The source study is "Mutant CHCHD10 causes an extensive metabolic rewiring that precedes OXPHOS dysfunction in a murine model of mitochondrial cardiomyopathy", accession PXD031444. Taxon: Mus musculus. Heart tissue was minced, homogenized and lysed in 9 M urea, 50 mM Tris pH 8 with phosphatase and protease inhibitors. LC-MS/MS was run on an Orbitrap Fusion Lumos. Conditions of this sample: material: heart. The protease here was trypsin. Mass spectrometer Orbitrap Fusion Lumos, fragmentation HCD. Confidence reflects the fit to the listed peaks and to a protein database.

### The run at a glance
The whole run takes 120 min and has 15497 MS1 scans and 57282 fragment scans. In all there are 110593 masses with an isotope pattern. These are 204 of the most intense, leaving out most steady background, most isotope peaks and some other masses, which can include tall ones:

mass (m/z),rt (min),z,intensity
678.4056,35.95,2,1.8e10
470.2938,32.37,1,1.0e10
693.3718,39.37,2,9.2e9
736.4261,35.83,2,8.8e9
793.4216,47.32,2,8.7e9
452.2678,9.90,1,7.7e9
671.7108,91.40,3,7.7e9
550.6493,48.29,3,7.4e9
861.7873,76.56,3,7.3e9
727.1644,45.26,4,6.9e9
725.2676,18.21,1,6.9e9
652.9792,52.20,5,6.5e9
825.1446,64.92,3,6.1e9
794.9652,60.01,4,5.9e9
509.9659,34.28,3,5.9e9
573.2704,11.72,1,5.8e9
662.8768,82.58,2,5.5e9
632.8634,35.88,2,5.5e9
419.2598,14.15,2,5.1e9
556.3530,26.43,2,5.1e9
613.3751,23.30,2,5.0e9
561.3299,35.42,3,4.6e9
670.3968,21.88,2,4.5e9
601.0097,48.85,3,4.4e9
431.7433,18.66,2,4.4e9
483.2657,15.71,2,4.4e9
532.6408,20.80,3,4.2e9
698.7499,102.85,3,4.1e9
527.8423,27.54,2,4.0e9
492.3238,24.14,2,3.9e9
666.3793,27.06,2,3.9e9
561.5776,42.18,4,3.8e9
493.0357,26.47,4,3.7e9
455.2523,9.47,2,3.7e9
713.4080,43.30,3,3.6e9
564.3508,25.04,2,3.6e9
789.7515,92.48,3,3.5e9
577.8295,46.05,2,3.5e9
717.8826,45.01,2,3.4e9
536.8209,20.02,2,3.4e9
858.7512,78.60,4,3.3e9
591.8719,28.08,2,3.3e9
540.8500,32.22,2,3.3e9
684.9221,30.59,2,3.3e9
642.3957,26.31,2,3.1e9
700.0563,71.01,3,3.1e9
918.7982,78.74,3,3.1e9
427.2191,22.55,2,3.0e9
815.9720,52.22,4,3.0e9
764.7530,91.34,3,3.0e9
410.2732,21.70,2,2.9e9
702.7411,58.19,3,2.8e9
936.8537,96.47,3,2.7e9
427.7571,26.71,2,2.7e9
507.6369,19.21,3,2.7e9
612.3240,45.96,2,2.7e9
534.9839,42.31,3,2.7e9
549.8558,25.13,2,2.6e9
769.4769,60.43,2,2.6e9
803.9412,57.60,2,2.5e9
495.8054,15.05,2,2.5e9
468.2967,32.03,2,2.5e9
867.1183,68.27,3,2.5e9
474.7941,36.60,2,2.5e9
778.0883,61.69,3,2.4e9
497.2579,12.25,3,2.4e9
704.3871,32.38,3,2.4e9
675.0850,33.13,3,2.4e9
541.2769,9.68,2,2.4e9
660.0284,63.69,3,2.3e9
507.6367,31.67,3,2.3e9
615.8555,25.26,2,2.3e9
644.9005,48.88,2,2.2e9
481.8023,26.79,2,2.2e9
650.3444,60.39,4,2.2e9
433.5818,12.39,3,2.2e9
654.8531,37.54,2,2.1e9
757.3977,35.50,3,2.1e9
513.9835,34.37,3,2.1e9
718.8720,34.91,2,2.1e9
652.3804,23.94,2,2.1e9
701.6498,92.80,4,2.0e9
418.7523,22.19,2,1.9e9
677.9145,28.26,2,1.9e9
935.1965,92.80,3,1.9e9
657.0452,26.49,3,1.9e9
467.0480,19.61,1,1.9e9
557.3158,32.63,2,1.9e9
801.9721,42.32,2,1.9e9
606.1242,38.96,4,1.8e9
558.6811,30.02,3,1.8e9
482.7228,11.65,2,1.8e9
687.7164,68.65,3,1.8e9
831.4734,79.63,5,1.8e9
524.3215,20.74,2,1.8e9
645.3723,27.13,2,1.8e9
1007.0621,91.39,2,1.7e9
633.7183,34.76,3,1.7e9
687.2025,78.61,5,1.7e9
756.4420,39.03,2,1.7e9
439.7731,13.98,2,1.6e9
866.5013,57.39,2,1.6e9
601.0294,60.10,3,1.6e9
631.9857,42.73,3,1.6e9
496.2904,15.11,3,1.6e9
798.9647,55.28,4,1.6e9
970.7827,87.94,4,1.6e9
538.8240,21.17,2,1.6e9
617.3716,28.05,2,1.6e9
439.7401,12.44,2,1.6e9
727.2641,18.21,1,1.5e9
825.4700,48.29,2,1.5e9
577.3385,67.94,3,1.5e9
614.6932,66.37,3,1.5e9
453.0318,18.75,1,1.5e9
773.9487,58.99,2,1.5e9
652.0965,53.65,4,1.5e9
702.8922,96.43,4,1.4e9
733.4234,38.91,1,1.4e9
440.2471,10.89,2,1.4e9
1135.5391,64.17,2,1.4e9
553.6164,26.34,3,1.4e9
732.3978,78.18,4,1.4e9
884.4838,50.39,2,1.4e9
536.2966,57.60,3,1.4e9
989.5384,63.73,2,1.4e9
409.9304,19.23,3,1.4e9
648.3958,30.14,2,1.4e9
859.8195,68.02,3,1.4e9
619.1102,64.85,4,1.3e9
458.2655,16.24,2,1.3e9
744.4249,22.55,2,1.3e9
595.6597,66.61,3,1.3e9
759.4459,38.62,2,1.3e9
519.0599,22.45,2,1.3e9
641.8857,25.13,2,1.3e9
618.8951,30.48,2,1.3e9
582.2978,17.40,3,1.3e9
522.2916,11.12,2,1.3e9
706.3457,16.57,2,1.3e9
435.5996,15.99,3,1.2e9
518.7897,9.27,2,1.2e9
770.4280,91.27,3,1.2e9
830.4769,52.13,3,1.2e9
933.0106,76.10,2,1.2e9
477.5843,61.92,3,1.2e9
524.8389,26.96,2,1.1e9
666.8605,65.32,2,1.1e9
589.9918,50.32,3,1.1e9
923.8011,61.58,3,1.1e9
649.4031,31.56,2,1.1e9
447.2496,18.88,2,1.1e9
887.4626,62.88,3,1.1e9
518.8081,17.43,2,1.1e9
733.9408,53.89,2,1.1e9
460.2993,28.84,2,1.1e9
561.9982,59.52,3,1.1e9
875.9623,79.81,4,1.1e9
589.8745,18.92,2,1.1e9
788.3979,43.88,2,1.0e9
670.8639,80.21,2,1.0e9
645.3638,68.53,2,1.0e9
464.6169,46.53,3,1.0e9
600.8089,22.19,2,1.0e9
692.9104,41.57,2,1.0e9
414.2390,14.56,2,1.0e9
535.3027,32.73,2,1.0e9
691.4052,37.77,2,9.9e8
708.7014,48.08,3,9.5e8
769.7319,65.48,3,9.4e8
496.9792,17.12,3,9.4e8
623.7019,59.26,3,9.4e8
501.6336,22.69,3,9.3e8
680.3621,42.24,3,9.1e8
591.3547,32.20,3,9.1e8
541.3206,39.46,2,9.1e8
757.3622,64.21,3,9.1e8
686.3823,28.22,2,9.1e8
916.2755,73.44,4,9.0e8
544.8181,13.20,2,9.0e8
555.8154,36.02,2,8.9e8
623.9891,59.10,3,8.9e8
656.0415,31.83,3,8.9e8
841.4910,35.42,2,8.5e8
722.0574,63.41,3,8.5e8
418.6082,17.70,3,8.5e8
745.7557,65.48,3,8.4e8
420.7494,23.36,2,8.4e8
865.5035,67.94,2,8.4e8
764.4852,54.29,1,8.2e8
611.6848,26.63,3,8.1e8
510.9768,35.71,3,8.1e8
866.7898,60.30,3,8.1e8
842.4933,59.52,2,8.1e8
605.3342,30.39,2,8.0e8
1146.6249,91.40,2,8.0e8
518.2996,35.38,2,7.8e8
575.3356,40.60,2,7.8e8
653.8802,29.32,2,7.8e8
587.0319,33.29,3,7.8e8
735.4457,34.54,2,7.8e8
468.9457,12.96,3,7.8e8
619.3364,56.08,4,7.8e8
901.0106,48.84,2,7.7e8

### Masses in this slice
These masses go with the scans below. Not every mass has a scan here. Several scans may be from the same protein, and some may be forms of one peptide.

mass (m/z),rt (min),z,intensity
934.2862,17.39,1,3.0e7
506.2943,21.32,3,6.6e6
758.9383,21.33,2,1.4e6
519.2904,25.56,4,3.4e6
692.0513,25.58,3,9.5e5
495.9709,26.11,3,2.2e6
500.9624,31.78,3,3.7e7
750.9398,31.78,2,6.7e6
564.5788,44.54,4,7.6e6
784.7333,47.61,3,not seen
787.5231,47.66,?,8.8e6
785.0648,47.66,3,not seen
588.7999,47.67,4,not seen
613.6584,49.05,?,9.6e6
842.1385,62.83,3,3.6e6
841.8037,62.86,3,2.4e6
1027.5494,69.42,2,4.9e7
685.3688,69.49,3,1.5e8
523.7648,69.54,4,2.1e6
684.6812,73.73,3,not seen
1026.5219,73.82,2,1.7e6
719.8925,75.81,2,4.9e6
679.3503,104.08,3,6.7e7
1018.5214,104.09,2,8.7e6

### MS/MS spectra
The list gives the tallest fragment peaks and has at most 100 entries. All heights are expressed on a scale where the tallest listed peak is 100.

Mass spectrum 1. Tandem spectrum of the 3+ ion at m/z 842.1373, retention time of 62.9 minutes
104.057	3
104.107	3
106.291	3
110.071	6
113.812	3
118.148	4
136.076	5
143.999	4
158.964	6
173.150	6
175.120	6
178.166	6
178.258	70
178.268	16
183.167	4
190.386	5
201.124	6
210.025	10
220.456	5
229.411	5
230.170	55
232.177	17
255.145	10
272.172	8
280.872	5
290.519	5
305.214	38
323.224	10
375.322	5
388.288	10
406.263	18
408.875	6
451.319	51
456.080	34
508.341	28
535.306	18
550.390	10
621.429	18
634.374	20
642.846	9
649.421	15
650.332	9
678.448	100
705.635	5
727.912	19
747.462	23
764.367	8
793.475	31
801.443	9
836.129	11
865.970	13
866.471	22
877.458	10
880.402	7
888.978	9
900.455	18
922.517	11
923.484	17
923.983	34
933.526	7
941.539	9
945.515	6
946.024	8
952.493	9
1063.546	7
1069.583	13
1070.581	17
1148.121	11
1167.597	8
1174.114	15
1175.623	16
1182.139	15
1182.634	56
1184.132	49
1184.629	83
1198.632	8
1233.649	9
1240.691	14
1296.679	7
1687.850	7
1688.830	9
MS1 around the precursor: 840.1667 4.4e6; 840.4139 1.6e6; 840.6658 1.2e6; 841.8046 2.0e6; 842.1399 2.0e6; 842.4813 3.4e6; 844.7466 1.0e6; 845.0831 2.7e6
Sequence: [TMTpro]-TEVLC[Carbamidomethyl]K[TMTpro]DFEDGIGK[TMTpro] selected as M+1 99%
Protein: Carnitine O-palmitoyltransferase 2, mitochondrial (Cpt2, P52825) (or a close relative)
Annotation: 451.319 -> y1, 508.341 -> y2, 621.429 -> y3, 678.448 -> y4, 793.475 -> y5, 922.517 -> y6, 1069.583 -> y7, 888.978 -> y10(2+), 945.515 -> y11(2+), 406.263 -> b1, 535.306 -> b2, 634.374 -> b3, 747.462 -> b4, 727.912 -> b7(2+), 801.443 -> b8(2+), 865.970 -> b9(2+), 923.484 -> b10(2+), 1167.597 -> y8-NH3, 836.129 -> precursor-NH3(3+), 305.214 -> tag ion, 866.471 -> b9(2+) iso1, 923.983 -> b10(2+) iso1, 946.024 -> y11(2+) iso1, 1070.581 -> y7 iso1

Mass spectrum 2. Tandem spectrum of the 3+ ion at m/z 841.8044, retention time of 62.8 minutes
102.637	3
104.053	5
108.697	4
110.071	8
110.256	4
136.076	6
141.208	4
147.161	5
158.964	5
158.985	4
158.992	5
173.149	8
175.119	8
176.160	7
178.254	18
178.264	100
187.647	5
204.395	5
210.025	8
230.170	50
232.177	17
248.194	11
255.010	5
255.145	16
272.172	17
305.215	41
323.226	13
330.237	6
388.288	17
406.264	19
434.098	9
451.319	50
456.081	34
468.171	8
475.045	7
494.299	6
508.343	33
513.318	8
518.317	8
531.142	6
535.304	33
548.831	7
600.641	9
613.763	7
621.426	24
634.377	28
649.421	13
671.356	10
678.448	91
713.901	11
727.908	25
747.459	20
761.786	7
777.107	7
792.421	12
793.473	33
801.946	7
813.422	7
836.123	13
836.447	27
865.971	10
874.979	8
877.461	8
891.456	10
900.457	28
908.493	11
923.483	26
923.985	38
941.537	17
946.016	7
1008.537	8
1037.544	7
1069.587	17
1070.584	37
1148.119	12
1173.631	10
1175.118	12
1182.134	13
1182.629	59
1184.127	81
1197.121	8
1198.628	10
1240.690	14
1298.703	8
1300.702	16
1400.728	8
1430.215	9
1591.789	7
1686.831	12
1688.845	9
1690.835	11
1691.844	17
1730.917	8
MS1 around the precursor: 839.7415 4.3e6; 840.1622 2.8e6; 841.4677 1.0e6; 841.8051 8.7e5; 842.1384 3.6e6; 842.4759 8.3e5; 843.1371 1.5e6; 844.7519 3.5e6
Sequence: [TMTpro]-TEVLC[Carbamidomethyl]K[TMTpro]DFEDGIGK[TMTpro] 99%
Protein: Carnitine O-palmitoyltransferase 2, mitochondrial (Cpt2, P52825) (or a close relative)
Annotation: 451.319 -> y1, 508.343 -> y2, 621.426 -> y3, 678.448 -> y4, 793.473 -> y5, 1069.587 -> y7, 406.264 -> b1, 535.304 -> b2, 634.377 -> b3, 747.459 -> b4, 727.908 -> b7(2+), 1730.917 -> b9, 865.971 -> b9(2+), 923.483 -> b10(2+), 1008.537 -> b12(2+), 836.123 -> precursor-NH3(3+), 305.215 -> tag ion, 923.985 -> b10(2+) iso1

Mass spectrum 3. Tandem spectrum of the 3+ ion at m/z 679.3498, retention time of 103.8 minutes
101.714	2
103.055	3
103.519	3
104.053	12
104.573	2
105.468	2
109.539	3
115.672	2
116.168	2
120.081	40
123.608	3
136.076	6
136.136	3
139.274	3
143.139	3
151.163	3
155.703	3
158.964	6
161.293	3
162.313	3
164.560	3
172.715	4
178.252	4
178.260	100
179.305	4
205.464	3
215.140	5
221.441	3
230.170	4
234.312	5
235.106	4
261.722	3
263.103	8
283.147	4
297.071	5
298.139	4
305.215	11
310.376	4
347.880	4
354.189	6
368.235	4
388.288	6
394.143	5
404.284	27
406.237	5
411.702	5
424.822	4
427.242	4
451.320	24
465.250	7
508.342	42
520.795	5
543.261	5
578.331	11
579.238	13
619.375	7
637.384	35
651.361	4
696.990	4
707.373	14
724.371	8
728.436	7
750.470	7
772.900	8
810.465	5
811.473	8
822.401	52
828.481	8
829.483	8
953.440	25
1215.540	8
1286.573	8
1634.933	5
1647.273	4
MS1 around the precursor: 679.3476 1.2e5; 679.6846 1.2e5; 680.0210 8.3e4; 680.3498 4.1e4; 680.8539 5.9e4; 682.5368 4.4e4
Sequence: [TMTpro]-C[Carbamidomethyl]LEDMFDALEGK[TMTpro] 99%
Protein: Carnitine O-palmitoyltransferase 2, mitochondrial (Cpt2, P52825)
Annotation: 451.320 -> y1, 508.342 -> y2, 637.384 -> y3, 750.470 -> y4, 465.250 -> b1, 578.331 -> b2, 707.373 -> b3, 822.401 -> b4, 953.440 -> b5, 1215.540 -> b7, 1286.573 -> b8, 619.375 -> y3-H2O, 235.106 -> internal FD-CO, 263.103 -> internal FD, 394.143 -> internal DMF, 104.053 -> Imm-M, 120.081 -> Imm-F, 305.215 -> tag ion

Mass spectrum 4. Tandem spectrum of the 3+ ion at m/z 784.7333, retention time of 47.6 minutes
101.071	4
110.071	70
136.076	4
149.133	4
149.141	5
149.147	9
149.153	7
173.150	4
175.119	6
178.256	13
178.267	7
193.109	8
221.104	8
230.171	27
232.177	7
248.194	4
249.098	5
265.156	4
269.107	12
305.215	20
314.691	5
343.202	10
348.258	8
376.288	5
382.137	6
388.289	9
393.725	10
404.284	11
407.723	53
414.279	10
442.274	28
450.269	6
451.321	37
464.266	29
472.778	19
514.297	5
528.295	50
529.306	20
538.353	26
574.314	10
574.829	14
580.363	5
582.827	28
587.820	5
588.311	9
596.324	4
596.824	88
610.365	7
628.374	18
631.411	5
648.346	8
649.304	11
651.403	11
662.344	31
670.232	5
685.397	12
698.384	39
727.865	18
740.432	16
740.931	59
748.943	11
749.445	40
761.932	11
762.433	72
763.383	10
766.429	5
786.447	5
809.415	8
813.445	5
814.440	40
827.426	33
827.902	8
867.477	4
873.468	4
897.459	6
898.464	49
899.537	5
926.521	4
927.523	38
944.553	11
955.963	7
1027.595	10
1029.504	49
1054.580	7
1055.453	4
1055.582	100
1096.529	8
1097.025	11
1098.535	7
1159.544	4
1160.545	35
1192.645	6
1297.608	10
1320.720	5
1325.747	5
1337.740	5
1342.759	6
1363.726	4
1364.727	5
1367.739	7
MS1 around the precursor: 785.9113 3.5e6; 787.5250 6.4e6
Sequence: [TMTpro]-HSVGELQHMMAEC[Carbamidomethyl]SK[TMTpro] 99%
Protein: Carnitine O-palmitoyltransferase 2, mitochondrial (Cpt2, P52825)
Annotation: 451.321 -> y1, 538.353 -> y2, 698.384 -> y3, 827.426 -> y4, 898.464 -> y5, 1029.504 -> y6, 1160.545 -> y7, 1297.608 -> y8, 649.304 -> y8(2+), 955.963 -> y14(2+), 442.274 -> b1, 529.306 -> b2, 265.156 -> b2(2+), 628.374 -> b3, 314.691 -> b3(2+), 685.397 -> b4, 343.202 -> b4(2+), 814.440 -> b5, 407.723 -> b5(2+), 927.523 -> b6, 464.266 -> b6(2+), 1055.582 -> b7, 528.295 -> b7(2+), 1192.645 -> b8, 596.824 -> b8(2+), 662.344 -> b9(2+), 727.865 -> b10(2+), 763.383 -> b11(2+), 827.902 -> b12(2+), 809.415 -> y4-H2O, 610.365 -> b3-H2O, 587.820 -> b8-H2O(2+), 588.311 -> b8-NH3(2+), 414.279 -> a1, 786.447 -> a5, 269.107 -> internal HM, 101.071 -> Imm-Q, 110.071 -> Imm-H, 305.215 -> tag ion

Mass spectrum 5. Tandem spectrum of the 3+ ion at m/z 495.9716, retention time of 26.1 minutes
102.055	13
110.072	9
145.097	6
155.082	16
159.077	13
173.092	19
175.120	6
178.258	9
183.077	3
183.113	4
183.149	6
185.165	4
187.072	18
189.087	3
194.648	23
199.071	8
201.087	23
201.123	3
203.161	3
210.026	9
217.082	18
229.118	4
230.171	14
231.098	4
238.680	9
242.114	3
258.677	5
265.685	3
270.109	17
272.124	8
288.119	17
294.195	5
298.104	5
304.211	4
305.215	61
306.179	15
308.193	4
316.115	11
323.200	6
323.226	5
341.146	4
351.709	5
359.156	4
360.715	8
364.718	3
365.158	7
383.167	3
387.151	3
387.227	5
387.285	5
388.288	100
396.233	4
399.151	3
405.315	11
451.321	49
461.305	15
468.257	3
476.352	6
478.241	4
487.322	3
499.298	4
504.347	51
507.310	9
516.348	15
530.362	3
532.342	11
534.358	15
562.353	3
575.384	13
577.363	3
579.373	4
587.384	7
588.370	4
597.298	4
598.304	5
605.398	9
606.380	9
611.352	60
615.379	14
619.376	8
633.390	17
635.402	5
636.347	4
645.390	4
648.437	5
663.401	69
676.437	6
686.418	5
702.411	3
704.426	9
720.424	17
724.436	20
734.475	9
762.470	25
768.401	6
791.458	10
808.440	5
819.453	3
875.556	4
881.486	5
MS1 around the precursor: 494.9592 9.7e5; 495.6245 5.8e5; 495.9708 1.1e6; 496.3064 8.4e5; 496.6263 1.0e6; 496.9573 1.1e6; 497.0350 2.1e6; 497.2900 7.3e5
Sequence: K[TMTpro]TEVLC[Carbamidomethyl]K[TMTpro] 65% or none of these 35%
Protein: Carnitine O-palmitoyltransferase 2, mitochondrial (Cpt2, P52825), if the peptide is right
Annotation: 451.321 -> y1, 611.352 -> y2, 306.179 -> y2(2+), 724.436 -> y3, 534.358 -> b2, 663.401 -> b3, 762.470 -> b4, 875.556 -> b5, 516.348 -> b2-H2O, 258.677 -> b2-H2O(2+), 645.390 -> b3-H2O, 323.200 -> b3-H2O(2+), 405.315 -> a1, 635.402 -> a3, 734.475 -> a4, 102.055 -> Imm-E, 305.215 -> tag ion

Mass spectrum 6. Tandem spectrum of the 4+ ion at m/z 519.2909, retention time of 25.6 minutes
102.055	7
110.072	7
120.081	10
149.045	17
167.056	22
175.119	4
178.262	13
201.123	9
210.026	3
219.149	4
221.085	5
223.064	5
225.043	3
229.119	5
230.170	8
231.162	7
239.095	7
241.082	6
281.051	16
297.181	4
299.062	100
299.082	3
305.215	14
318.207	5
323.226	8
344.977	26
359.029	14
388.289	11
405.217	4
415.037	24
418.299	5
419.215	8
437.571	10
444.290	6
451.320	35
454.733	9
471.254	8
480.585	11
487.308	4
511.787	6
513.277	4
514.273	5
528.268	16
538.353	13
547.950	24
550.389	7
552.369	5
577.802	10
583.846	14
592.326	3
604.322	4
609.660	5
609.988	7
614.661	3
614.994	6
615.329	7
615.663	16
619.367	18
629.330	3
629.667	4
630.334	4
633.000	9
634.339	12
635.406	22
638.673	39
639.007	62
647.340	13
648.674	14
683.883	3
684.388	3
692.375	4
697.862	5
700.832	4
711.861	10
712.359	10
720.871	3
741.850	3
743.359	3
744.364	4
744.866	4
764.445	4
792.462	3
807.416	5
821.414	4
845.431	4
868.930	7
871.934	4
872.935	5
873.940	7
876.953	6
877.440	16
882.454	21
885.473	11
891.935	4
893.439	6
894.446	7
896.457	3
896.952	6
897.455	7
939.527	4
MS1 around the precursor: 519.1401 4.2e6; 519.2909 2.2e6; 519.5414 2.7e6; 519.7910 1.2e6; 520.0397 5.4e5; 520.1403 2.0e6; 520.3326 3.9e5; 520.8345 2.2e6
Sequence: [TMTpro]-RC[Carbamidomethyl]SEAFVREPSK[TMTpro] 99%
Protein: Carnitine O-palmitoyltransferase 2, mitochondrial (Cpt2, P52825)
Annotation: 451.320 -> y1, 538.353 -> y2, 635.406 -> y3, 318.207 -> y3(2+), 764.445 -> y4, 583.846 -> y7(2+), 619.367 -> y8(2+), 683.883 -> y9(2+), 807.416 -> y11(2+), 231.162 -> b1(2+), 419.215 -> b4(2+), 454.733 -> b5(2+), 528.268 -> b6(2+), 577.802 -> b7(2+), 437.571 -> b8(3+), 480.585 -> b9(3+), 604.322 -> b2-NH3, 647.340 -> b8-NH3(2+), 711.861 -> b9-NH3(2+), 102.055 -> Imm-E, 120.081 -> Imm-F, 305.215 -> tag ion, 684.388 -> y9(2+) iso1, 712.359 -> b9-NH3(2+) iso1

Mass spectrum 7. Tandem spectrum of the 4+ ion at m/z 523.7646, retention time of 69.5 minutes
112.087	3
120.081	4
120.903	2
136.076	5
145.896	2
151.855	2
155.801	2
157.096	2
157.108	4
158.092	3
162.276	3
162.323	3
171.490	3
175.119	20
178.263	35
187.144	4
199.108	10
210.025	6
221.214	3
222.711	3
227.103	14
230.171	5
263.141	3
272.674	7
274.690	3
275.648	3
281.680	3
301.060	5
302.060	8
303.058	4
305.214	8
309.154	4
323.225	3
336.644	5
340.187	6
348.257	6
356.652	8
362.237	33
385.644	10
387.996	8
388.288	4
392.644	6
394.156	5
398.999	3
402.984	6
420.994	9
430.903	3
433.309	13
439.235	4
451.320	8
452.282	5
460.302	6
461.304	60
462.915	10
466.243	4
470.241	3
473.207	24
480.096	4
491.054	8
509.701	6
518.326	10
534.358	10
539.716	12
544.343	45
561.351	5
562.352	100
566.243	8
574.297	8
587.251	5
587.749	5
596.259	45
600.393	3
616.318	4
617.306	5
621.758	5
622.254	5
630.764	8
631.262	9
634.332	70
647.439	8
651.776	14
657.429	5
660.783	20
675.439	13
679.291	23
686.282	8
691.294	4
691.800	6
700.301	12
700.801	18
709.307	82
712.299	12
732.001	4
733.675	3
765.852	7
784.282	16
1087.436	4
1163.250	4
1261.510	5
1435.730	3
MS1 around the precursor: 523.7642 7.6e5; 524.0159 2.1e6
Sequence: [TMTpro]-GVTLPELYQDPAYQR plus a calcium ion in place of two protons (+37.947 Da), site not determined 90%
Protein: Carnitine O-palmitoyltransferase 2, mitochondrial (Cpt2, P52825)
Annotation: 175.119 -> y1, 466.243 -> y3, 634.332 -> y5, 394.156 -> y6(2+), 539.716 -> y8(2+), 596.259 -> y9(2+), 660.783 -> y10(2+), 709.307 -> y11(2+), 765.852 -> y12(2+), 362.237 -> b1, 461.304 -> b2, 562.352 -> b3, 675.439 -> b4, 157.108 -> y1-H2O, 158.092 -> y1-NH3, 617.306 -> y5-NH3, 309.154 -> y5-NH3(2+), 385.644 -> y6-NH3(2+), 587.251 -> y9-H2O(2+), 587.749 -> y9-NH3(2+), 651.776 -> y10-H2O(2+), 700.301 -> y11-H2O(2+), 700.801 -> y11-NH3(2+), 544.343 -> b3-H2O, 657.429 -> b4-H2O, 433.309 -> a2, 534.358 -> a3, 647.439 -> a4, 199.108 -> internal PE-CO, 227.103 -> internal PE, 340.187 -> internal LPE, 784.282 -> internal PELYQD[Cation:Ca], 112.087 -> Imm-R-NH3, 136.076 -> Imm-Y, 305.214 -> tag ion

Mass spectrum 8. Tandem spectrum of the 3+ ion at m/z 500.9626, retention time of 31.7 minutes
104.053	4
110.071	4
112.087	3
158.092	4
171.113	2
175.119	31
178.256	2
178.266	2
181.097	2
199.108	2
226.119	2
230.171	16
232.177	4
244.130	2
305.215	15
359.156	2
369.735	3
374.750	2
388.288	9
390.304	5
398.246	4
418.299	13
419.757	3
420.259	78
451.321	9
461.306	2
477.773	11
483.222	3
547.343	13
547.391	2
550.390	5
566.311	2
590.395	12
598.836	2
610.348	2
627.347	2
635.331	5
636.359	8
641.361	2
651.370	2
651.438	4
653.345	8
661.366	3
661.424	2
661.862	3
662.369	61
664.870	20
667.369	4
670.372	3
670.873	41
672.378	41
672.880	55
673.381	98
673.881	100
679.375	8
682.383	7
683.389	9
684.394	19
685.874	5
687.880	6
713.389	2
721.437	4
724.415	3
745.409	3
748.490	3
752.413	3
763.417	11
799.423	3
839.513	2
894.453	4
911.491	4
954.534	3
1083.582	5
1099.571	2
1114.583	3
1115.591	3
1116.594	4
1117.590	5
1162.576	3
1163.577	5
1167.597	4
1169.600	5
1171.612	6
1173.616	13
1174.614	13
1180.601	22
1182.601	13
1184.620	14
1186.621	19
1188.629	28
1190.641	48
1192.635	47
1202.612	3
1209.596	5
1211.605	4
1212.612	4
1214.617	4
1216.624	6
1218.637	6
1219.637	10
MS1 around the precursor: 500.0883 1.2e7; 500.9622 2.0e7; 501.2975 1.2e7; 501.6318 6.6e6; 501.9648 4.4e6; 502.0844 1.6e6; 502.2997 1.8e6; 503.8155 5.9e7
Sequence: [TMTpro]-LEDTMK[TMTpro]R 99%
Protein: Carnitine O-palmitoyltransferase 2, mitochondrial (Cpt2, P52825)
Annotation: 175.119 -> y1, 369.735 -> y3(2+), 839.513 -> y4, 420.259 -> y4(2+), 954.534 -> y5, 477.773 -> y5(2+), 1083.582 -> y6, 418.299 -> b1, 547.343 -> b2, 662.369 -> b3, 763.417 -> b4, 894.453 -> b5, 158.092 -> y1-NH3, 590.395 -> y2-NH3, 721.437 -> y3-NH3, 745.409 -> b4-H2O, 390.304 -> a1, 104.053 -> Imm-M, 112.087 -> Imm-R-NH3, 305.215 -> tag ion

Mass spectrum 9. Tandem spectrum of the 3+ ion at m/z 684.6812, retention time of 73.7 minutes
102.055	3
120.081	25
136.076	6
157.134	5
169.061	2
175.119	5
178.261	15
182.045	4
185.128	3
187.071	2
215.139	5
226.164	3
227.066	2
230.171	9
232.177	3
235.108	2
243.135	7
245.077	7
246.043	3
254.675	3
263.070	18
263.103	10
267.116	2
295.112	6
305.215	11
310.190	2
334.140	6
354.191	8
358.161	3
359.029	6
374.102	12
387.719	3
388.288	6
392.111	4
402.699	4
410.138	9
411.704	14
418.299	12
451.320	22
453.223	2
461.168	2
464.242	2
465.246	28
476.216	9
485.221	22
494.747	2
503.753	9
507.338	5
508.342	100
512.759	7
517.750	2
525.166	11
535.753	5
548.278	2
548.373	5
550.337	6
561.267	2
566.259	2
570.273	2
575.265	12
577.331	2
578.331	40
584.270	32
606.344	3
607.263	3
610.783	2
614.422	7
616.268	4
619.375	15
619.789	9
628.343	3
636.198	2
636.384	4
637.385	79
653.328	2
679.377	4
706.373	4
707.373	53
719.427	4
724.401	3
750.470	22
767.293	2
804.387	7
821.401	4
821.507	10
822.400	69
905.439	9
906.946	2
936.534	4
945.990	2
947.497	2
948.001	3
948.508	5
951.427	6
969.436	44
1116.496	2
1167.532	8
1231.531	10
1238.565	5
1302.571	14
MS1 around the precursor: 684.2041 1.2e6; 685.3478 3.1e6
Compared with scan 3, the neutral mass is about 15.99 Da heavier. Shared peaks include scan 3's b1, b2, b3, b4, y1, y2, y3 and y4. Moved by the same mass: scan 3's b5 to 969.436, b7 to 1231.531, b8 to 1302.571.
Sequence: [TMTpro]-C[Carbamidomethyl]LEDM[Oxidation]FDALEGK[TMTpro] 99%
Protein: Carnitine O-palmitoyltransferase 2, mitochondrial (Cpt2, P52825)
Annotation: 451.320 -> y1, 226.164 -> y1(2+), 508.342 -> y2, 254.675 -> y2(2+), 637.385 -> y3, 750.470 -> y4, 821.507 -> y5, 936.534 -> y6, 465.246 -> b1, 578.331 -> b2, 707.373 -> b3, 822.400 -> b4, 969.436 -> b5, 1116.496 -> b6, 1231.531 -> b7, 1302.571 -> b8, 619.375 -> y3-H2O, 310.190 -> y3-H2O(2+), 804.387 -> b4-H2O, 905.439 -> b5-CH4SO, 951.427 -> b5-H2O, 1167.532 -> b7-CH4SO, 1238.565 -> b8-CH4SO, 550.337 -> a2, 679.377 -> a3, 157.134 -> internal AL-CO, 185.128 -> internal AL, 187.071 -> internal DA, 215.139 -> internal LE-CO, 227.066 -> internal ED-H2O, 235.108 -> internal FD-CO, 243.135 -> internal LE, 245.077 -> internal ED, 263.070 -> internal DM[Oxidation], 263.103 -> internal FD, 267.116 -> internal M[Oxidation]F-CO, 295.112 -> internal M[Oxidation]F, 334.140 -> internal FDA, 358.161 -> internal LED, 374.102 -> internal EDM[Oxidation]-H2O, 392.111 -> internal EDM[Oxidation], 410.138 -> internal DM[Oxidation]F, 525.166 -> internal DM[Oxidation]FD, 102.055 -> Imm-E, 120.081 -> Imm-F, 305.215 -> tag ion

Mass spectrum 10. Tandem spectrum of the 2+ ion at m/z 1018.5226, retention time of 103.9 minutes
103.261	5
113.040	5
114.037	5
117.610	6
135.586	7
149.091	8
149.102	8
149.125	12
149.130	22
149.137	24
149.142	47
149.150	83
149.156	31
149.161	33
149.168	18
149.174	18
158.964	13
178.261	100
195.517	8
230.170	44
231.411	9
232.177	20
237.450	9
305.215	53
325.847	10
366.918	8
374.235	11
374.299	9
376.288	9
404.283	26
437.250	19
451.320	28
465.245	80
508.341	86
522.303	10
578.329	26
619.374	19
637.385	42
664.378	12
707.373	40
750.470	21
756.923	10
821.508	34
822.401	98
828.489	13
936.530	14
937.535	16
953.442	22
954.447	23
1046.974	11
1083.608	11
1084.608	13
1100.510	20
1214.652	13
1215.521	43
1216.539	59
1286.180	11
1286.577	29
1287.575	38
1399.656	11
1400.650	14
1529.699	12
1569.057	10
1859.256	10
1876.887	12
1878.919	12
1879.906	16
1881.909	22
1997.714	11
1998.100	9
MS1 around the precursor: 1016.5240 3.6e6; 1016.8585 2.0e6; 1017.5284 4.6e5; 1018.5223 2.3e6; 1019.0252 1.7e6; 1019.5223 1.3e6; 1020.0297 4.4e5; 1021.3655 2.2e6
The same neutral mass as scan 3, at another charge and at about the same time. The peaks in common include that scan's b3, b4, b5, b8, y1, y2, y3 and y4.
Sequence: [TMTpro]-C[Carbamidomethyl]LEDMFDALEGK[TMTpro] 99%
Protein: Carnitine O-palmitoyltransferase 2, mitochondrial (Cpt2, P52825)
Annotation: 451.320 -> y1, 508.341 -> y2, 637.385 -> y3, 750.470 -> y4, 821.508 -> y5, 936.530 -> y6, 1083.608 -> y7, 1214.652 -> y8, 465.245 -> b1, 578.329 -> b2, 707.373 -> b3, 822.401 -> b4, 953.442 -> b5, 1100.510 -> b6, 1286.577 -> b8, 1399.656 -> b9, 619.374 -> y3-H2O, 437.250 -> a1, 305.215 -> tag ion, 937.535 -> y6 iso1, 954.447 -> b5 iso1, 1084.608 -> y7 iso1, 1287.575 -> b8 iso1, 1400.650 -> b9 iso1

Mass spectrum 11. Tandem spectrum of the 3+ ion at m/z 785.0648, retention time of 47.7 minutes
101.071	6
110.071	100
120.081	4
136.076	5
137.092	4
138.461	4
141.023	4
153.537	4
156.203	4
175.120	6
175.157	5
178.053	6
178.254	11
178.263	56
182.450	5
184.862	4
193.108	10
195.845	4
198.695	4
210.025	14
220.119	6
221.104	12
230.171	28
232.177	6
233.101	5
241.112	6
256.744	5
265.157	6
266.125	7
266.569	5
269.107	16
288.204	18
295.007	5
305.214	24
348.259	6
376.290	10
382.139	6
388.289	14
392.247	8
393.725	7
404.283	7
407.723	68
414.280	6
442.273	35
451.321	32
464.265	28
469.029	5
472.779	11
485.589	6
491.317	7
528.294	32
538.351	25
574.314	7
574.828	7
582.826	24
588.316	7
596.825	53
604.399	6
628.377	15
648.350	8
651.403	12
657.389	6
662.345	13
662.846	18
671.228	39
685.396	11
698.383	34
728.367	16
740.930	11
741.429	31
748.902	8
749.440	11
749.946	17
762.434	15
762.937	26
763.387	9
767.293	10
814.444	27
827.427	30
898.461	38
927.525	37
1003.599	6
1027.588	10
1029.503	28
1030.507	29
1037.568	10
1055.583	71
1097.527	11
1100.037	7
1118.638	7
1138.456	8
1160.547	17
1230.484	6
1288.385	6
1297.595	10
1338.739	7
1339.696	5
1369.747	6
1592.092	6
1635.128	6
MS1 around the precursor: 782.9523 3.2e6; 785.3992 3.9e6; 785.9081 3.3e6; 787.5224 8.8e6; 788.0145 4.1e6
Sequence: [TMTpro]-HSVGELQHMMAEC[Carbamidomethyl]SK[TMTpro] selected as M+1 99%
Protein: Carnitine O-palmitoyltransferase 2, mitochondrial (Cpt2, P52825)
Annotation: 451.321 -> y1, 538.351 -> y2, 698.383 -> y3, 827.427 -> y4, 898.461 -> y5, 1029.503 -> y6, 1160.547 -> y7, 1297.595 -> y8, 442.273 -> b1, 265.157 -> b2(2+), 628.377 -> b3, 685.396 -> b4, 814.444 -> b5, 407.723 -> b5(2+), 927.525 -> b6, 464.265 -> b6(2+), 1055.583 -> b7, 528.294 -> b7(2+), 596.825 -> b8(2+), 662.345 -> b9(2+), 763.387 -> b11(2+), 1037.568 -> b7-H2O, 588.316 -> b8-NH3(2+), 414.280 -> a1, 1027.588 -> a7, 241.112 -> internal HM-CO, 266.125 -> internal QH, 269.107 -> internal HM, 101.071 -> Imm-Q, 110.071 -> Imm-H, 305.214 -> tag ion, 662.846 -> b9(2+) iso1, 1030.507 -> y6 iso1

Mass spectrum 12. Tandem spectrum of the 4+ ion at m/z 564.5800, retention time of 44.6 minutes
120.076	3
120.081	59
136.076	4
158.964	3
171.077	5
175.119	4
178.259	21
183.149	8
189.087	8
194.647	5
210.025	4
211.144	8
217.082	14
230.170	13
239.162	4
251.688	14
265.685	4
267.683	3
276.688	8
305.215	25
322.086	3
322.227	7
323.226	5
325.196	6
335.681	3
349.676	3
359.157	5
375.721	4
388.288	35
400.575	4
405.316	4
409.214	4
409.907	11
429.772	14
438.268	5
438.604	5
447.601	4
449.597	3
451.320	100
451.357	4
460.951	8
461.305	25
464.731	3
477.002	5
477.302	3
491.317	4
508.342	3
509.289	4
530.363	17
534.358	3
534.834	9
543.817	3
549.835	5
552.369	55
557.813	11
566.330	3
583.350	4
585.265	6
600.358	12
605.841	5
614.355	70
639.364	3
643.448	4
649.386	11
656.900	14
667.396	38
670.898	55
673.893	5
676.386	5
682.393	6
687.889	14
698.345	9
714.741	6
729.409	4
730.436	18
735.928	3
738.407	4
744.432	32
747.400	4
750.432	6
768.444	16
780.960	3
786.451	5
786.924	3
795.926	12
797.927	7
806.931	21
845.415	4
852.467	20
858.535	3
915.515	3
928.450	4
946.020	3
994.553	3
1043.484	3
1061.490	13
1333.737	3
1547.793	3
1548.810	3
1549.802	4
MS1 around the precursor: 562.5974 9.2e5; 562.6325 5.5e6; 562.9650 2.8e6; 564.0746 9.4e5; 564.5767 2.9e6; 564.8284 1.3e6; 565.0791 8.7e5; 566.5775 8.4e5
Sequence: IPK[TMTpro]PSRDELFTDTK[TMTpro] 99%
Protein: Carnitine O-palmitoyltransferase 2, mitochondrial (Cpt2, P52825)
Annotation: 451.320 -> y1, 552.369 -> y2, 276.688 -> y2(2+), 667.396 -> y3, 768.444 -> y4, 915.515 -> y5, 806.931 -> y11(2+), 682.393 -> y12(3+), 714.741 -> y13(3+), 211.144 -> b2, 643.448 -> b3, 322.227 -> b3(2+), 549.835 -> b7(2+), 614.355 -> b8(2+), 409.907 -> b8(3+), 670.898 -> b9(2+), 447.601 -> b9(3+), 744.432 -> b10(2+), 852.467 -> b12(2+), 534.358 -> y2-H2O, 267.683 -> y2-H2O(2+), 649.386 -> y3-H2O, 325.196 -> y3-H2O(2+), 750.432 -> y4-H2O, 375.721 -> y4-H2O(2+), 797.927 -> y11-H2O(2+), 605.841 -> b8-NH3(2+), 786.451 -> b11-NH3(2+), 183.149 -> a2, 189.087 -> internal TD-CO, 217.082 -> internal TD, 530.363 -> internal PK[TMTpro], 585.265 -> internal PSRDE, 698.345 -> internal PSRDEL, 120.081 -> Imm-F, 305.215 -> tag ion

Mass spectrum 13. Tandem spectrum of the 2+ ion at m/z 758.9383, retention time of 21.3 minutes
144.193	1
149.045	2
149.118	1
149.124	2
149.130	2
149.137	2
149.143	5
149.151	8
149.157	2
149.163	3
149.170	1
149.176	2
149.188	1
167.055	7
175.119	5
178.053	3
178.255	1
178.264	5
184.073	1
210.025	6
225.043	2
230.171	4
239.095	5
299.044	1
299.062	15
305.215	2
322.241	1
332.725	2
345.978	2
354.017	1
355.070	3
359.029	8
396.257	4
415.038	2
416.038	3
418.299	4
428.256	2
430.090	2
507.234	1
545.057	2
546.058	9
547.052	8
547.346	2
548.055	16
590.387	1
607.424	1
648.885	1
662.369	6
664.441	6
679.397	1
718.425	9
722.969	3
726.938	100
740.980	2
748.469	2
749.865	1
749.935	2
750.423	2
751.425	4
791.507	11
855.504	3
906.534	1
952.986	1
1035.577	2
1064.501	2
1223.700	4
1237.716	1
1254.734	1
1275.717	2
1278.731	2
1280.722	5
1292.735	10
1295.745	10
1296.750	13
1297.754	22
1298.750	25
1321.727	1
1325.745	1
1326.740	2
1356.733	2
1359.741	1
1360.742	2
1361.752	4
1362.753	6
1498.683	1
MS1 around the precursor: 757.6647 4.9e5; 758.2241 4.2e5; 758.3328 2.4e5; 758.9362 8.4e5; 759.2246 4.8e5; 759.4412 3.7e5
Compared with scan 8, the neutral mass is about 16.00 Da heavier. Shared peaks include that scan's b1, b2, b3 and y1. Shifted by that mass, divided by the ion's charge: that scan's y4 to 855.504, y4(2+) to 428.256.
Sequence: [TMTpro]-LEDTM[Oxidation]K[TMTpro]R 90%
Protein: Carnitine O-palmitoyltransferase 2, mitochondrial (Cpt2, P52825)
Annotation: 175.119 -> y1, 607.424 -> y2, 855.504 -> y4, 428.256 -> y4(2+), 418.299 -> b1, 547.346 -> b2, 662.369 -> b3, 791.507 -> y4-CH4SO, 396.257 -> y4-CH4SO(2+), 906.534 -> y5-CH4SO, 1035.577 -> y6-CH4SO, 726.938 -> precursor-CH4SO(2+), 749.935 -> precursor-H2O(2+), 750.423 -> precursor-NH3(2+), 305.215 -> tag ion

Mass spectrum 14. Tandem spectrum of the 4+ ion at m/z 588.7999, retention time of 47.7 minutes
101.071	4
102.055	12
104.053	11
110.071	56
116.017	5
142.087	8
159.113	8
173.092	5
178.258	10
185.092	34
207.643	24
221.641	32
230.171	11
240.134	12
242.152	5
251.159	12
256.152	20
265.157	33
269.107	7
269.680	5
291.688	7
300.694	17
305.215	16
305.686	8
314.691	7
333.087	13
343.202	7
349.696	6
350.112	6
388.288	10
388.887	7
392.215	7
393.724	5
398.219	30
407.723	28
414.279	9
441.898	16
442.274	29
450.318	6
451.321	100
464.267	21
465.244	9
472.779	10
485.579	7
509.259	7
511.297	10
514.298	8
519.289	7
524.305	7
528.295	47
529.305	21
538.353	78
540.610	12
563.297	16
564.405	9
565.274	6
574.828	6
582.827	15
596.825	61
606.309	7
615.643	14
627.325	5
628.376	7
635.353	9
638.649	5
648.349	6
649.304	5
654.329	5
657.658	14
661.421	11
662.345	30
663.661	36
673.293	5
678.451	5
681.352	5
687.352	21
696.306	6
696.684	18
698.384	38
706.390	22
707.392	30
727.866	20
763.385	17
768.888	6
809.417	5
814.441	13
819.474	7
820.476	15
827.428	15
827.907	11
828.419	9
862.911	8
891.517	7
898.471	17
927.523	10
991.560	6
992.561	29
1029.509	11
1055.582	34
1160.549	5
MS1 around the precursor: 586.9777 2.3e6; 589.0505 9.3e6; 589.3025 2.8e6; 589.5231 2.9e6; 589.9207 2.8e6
The same neutral mass as scan 4, at another charge and at about the same time. Shared peaks include scan 4's y1, y2, y3, y4, y5, y6, y7 and y8(2+).
Sequence: [TMTpro]-HSVGELQHMMAEC[Carbamidomethyl]SK[TMTpro] 99%
Protein: Carnitine O-palmitoyltransferase 2, mitochondrial (Cpt2, P52825)
Annotation: 451.321 -> y1, 538.353 -> y2, 269.680 -> y2(2+), 698.384 -> y3, 349.696 -> y3(2+), 827.428 -> y4, 898.471 -> y5, 1029.509 -> y6, 1160.549 -> y7, 649.304 -> y8(2+), 862.911 -> y12(2+), 442.274 -> b1, 221.641 -> b1(2+), 529.305 -> b2, 265.157 -> b2(2+), 628.376 -> b3, 314.691 -> b3(2+), 343.202 -> b4(2+), 814.441 -> b5, 407.723 -> b5(2+), 927.523 -> b6, 464.267 -> b6(2+), 1055.582 -> b7, 528.295 -> b7(2+), 596.825 -> b8(2+), 398.219 -> b8(3+), 662.345 -> b9(2+), 441.898 -> b9(3+), 727.866 -> b10(2+), 485.579 -> b10(3+), 763.385 -> b11(2+), 509.259 -> b11(3+), 827.907 -> b12(2+), 681.352 -> y3-NH3, 809.417 -> y4-H2O, 511.297 -> b2-H2O, 256.152 -> b2-H2O(2+), 305.686 -> b3-H2O(2+), 519.289 -> b7-H2O(2+), 414.279 -> a1, 242.152 -> internal LQ, 269.107 -> internal HM, 101.071 -> Imm-Q, 102.055 -> Imm-E, 104.053 -> Imm-M, 110.071 -> Imm-H, 305.215 -> tag ion

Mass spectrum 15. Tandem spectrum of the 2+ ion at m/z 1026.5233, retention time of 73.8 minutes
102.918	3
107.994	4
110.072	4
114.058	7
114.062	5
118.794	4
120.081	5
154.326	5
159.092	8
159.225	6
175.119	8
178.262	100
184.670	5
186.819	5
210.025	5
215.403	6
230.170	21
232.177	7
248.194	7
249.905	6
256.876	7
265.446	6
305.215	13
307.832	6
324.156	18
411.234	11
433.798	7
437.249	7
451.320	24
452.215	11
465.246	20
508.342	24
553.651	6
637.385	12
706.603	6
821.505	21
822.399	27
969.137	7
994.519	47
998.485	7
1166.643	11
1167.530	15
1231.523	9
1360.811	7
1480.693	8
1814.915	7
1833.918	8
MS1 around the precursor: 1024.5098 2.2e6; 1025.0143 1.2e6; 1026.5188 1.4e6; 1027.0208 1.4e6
Same neutral mass as scan 9, at another charge and at about the same time. Shared peaks include scan 9's b1, b4, b7, y1, y2, y3 and y5.
Sequence: [TMTpro]-C[Carbamidomethyl]LEDM[Oxidation]FDALEGK[TMTpro] 99%
Protein: Carnitine O-palmitoyltransferase 2, mitochondrial (Cpt2, P52825)
Annotation: 451.320 -> y1, 508.342 -> y2, 637.385 -> y3, 821.505 -> y5, 465.246 -> b1, 822.399 -> b4, 1231.523 -> b7, 1166.643 -> y8-CH4SO, 1167.530 -> b7-CH4SO, 1480.693 -> b10-CH4SO, 437.249 -> a1, 994.519 -> precursor-CH4SO(2+), 120.081 -> Imm-F, 305.215 -> tag ion

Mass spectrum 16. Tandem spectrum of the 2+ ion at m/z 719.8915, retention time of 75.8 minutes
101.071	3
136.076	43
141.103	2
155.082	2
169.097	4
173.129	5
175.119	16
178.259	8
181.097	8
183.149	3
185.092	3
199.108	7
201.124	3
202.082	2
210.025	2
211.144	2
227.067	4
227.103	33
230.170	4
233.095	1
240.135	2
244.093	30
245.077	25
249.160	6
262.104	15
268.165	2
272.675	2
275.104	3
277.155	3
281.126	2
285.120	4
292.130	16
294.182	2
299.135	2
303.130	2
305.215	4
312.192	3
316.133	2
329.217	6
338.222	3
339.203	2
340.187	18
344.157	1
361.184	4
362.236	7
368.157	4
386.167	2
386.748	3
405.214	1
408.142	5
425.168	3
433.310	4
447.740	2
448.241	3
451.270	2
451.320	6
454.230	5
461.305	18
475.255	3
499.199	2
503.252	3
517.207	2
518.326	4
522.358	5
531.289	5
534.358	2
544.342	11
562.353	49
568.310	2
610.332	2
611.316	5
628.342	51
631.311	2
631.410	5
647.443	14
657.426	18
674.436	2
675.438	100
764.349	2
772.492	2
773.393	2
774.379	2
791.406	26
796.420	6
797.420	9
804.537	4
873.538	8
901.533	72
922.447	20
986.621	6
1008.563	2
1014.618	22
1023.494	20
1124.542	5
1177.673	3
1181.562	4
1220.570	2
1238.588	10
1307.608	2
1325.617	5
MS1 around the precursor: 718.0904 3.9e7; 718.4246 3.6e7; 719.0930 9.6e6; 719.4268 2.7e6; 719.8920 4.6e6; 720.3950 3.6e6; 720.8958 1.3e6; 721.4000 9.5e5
Against scan 7, this peptide measures about 653.26 Da lighter. The peaks in common include scan 7's b1, b2, b3 and b4.
Sequence: [TMTpro]-GVTLPELYQD 99%
Protein: Carnitine O-palmitoyltransferase 2, mitochondrial (Cpt2, P52825)
Annotation: 262.104 -> y2, 425.168 -> y3, 764.349 -> y6, 362.236 -> b1, 461.305 -> b2, 562.353 -> b3, 675.438 -> b4, 772.492 -> b5, 901.533 -> b6, 1014.618 -> b7, 1177.673 -> b8, 244.093 -> y2-H2O, 245.077 -> y2-NH3, 408.142 -> y3-NH3, 544.342 -> b3-H2O, 657.426 -> b4-H2O, 433.310 -> a2, 534.358 -> a3, 647.443 -> a4, 873.538 -> a6, 986.621 -> a7, 173.129 -> internal VT-CO, 183.149 -> internal LP-CO, 199.108 -> internal PE-CO, 201.124 -> internal VT, 211.144 -> internal LP, 227.103 -> internal PE, 249.160 -> internal LY-CO, 277.155 -> internal LY, 292.130 -> internal YQ, 294.182 -> internal TLP-H2O, 312.192 -> internal TLP, 340.187 -> internal LPE, 405.214 -> internal LYQ, 503.252 -> internal PELY, 631.311 -> internal PELYQ, 101.071 -> Imm-Q, 136.076 -> Imm-Y, 305.215 -> tag ion

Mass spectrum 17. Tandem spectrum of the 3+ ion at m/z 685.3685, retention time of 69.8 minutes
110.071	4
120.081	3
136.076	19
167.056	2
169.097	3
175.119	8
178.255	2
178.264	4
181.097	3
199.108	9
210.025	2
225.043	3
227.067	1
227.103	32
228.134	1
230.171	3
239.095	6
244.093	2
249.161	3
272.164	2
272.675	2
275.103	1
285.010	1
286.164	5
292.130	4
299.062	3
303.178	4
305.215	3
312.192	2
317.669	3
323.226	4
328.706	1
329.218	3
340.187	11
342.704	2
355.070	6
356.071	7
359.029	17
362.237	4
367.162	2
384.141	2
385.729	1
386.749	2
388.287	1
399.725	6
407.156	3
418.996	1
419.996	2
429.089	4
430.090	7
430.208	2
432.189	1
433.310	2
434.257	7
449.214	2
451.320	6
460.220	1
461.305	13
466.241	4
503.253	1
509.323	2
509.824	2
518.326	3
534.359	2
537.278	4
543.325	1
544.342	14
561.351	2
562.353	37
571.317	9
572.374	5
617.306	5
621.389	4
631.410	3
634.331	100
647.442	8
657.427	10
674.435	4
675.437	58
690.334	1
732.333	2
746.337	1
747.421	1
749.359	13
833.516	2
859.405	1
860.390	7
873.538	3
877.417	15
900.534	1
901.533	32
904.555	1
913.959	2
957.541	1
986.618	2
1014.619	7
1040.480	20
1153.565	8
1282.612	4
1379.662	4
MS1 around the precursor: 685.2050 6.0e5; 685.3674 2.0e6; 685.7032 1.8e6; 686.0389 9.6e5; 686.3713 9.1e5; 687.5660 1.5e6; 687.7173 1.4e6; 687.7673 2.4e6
Against scan 7, the neutral mass is about 37.95 Da lighter. Shared peaks include scan 7's b1, b2, b3, b4, y1, y3 and y5. Moved by the same mass, divided by the ion's charge: that scan's y11(2+) to 690.334.
Sequence: [TMTpro]-GVTLPELYQDPAYQR 99%
Protein: Carnitine O-palmitoyltransferase 2, mitochondrial (Cpt2, P52825)
Annotation: 175.119 -> y1, 303.178 -> y2, 466.241 -> y3, 537.278 -> y4, 634.331 -> y5, 317.669 -> y5(2+), 749.359 -> y6, 877.417 -> y7, 1040.480 -> y8, 1153.565 -> y9, 1282.612 -> y10, 1379.662 -> y11, 690.334 -> y11(2+), 362.237 -> b1, 461.305 -> b2, 562.353 -> b3, 675.437 -> b4, 901.533 -> b6, 1014.619 -> b7, 449.214 -> y3-NH3, 617.306 -> y5-NH3, 732.333 -> y6-NH3, 859.405 -> y7-H2O, 860.390 -> y7-NH3, 430.208 -> y7-H2O(2+), 544.342 -> b3-H2O, 657.427 -> b4-H2O, 433.310 -> a2, 534.359 -> a3, 647.442 -> a4, 873.538 -> a6, 986.618 -> a7, 169.097 -> internal PA, 199.108 -> internal PE-CO, 227.103 -> internal PE, 244.093 -> internal QD, 292.130 -> internal YQ, 312.192 -> internal TLP, 340.187 -> internal LPE, 407.156 -> internal YQD, 460.220 -> internal PAYQ, 503.253 -> internal PELY, 746.337 -> internal PELYQD, 136.076 -> Imm-Y, 305.215 -> tag ion

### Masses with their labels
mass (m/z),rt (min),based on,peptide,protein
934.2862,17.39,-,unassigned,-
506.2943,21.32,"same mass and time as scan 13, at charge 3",[TMTpro]-LEDTM[Oxidation]K[TMTpro]R,Cpt2
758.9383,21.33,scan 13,[TMTpro]-LEDTM[Oxidation]K[TMTpro]R,Cpt2
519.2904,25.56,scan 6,[TMTpro]-RC[Carbamidomethyl]SEAFVREPSK[TMTpro],Cpt2
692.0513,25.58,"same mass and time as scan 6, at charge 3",[TMTpro]-RC[Carbamidomethyl]SEAFVREPSK[TMTpro],Cpt2
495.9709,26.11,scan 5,K[TMTpro]TEVLC[Carbamidomethyl]K[TMTpro] (uncertain),"Cpt2, if the peptide is right"
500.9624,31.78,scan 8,[TMTpro]-LEDTMK[TMTpro]R,Cpt2
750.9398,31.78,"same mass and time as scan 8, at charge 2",[TMTpro]-LEDTMK[TMTpro]R,Cpt2
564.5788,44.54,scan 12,IPK[TMTpro]PSRDELFTDTK[TMTpro],Cpt2
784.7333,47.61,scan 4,[TMTpro]-HSVGELQHMMAEC[Carbamidomethyl]SK[TMTpro],Cpt2
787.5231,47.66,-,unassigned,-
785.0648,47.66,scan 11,[TMTpro]-HSVGELQHMMAEC[Carbamidomethyl]SK[TMTpro] selected as M+1,Cpt2
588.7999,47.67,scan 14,[TMTpro]-HSVGELQHMMAEC[Carbamidomethyl]SK[TMTpro],Cpt2
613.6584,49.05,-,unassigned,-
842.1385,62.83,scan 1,[TMTpro]-TEVLC[Carbamidomethyl]K[TMTpro]DFEDGIGK[TMTpro] selected as M+1,Cpt2 (or a close relative)
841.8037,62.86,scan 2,[TMTpro]-TEVLC[Carbamidomethyl]K[TMTpro]DFEDGIGK[TMTpro],Cpt2 (or a close relative)
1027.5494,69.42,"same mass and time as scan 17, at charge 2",[TMTpro]-GVTLPELYQDPAYQR,Cpt2
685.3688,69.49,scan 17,[TMTpro]-GVTLPELYQDPAYQR,Cpt2
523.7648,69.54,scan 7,"[TMTpro]-GVTLPELYQDPAYQR, carrying a calcium ion in place of two protons (+37.947 Da) at an undetermined site",Cpt2
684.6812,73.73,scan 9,[TMTpro]-C[Carbamidomethyl]LEDM[Oxidation]FDALEGK[TMTpro],Cpt2
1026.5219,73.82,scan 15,[TMTpro]-C[Carbamidomethyl]LEDM[Oxidation]FDALEGK[TMTpro],Cpt2
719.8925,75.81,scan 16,[TMTpro]-GVTLPELYQD,Cpt2
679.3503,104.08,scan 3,[TMTpro]-C[Carbamidomethyl]LEDMFDALEGK[TMTpro],Cpt2
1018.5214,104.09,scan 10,[TMTpro]-C[Carbamidomethyl]LEDMFDALEGK[TMTpro],Cpt2

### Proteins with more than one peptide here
- Scans 1, 2, 3, 4, 6, 7, 8, 9, 10, 11, 12, 13, 14, 15, 16 and 17: 8 peptides of Carnitine O-palmitoyltransferase 2, mitochondrial (Cpt2, P52825). These scans cover residues 57-63, 80-93, 226-239, 511-537, 567-581 and 643-654 of its 658 residues. 1 of the peptides could also come from a close relative. Scan 5 may belong here too.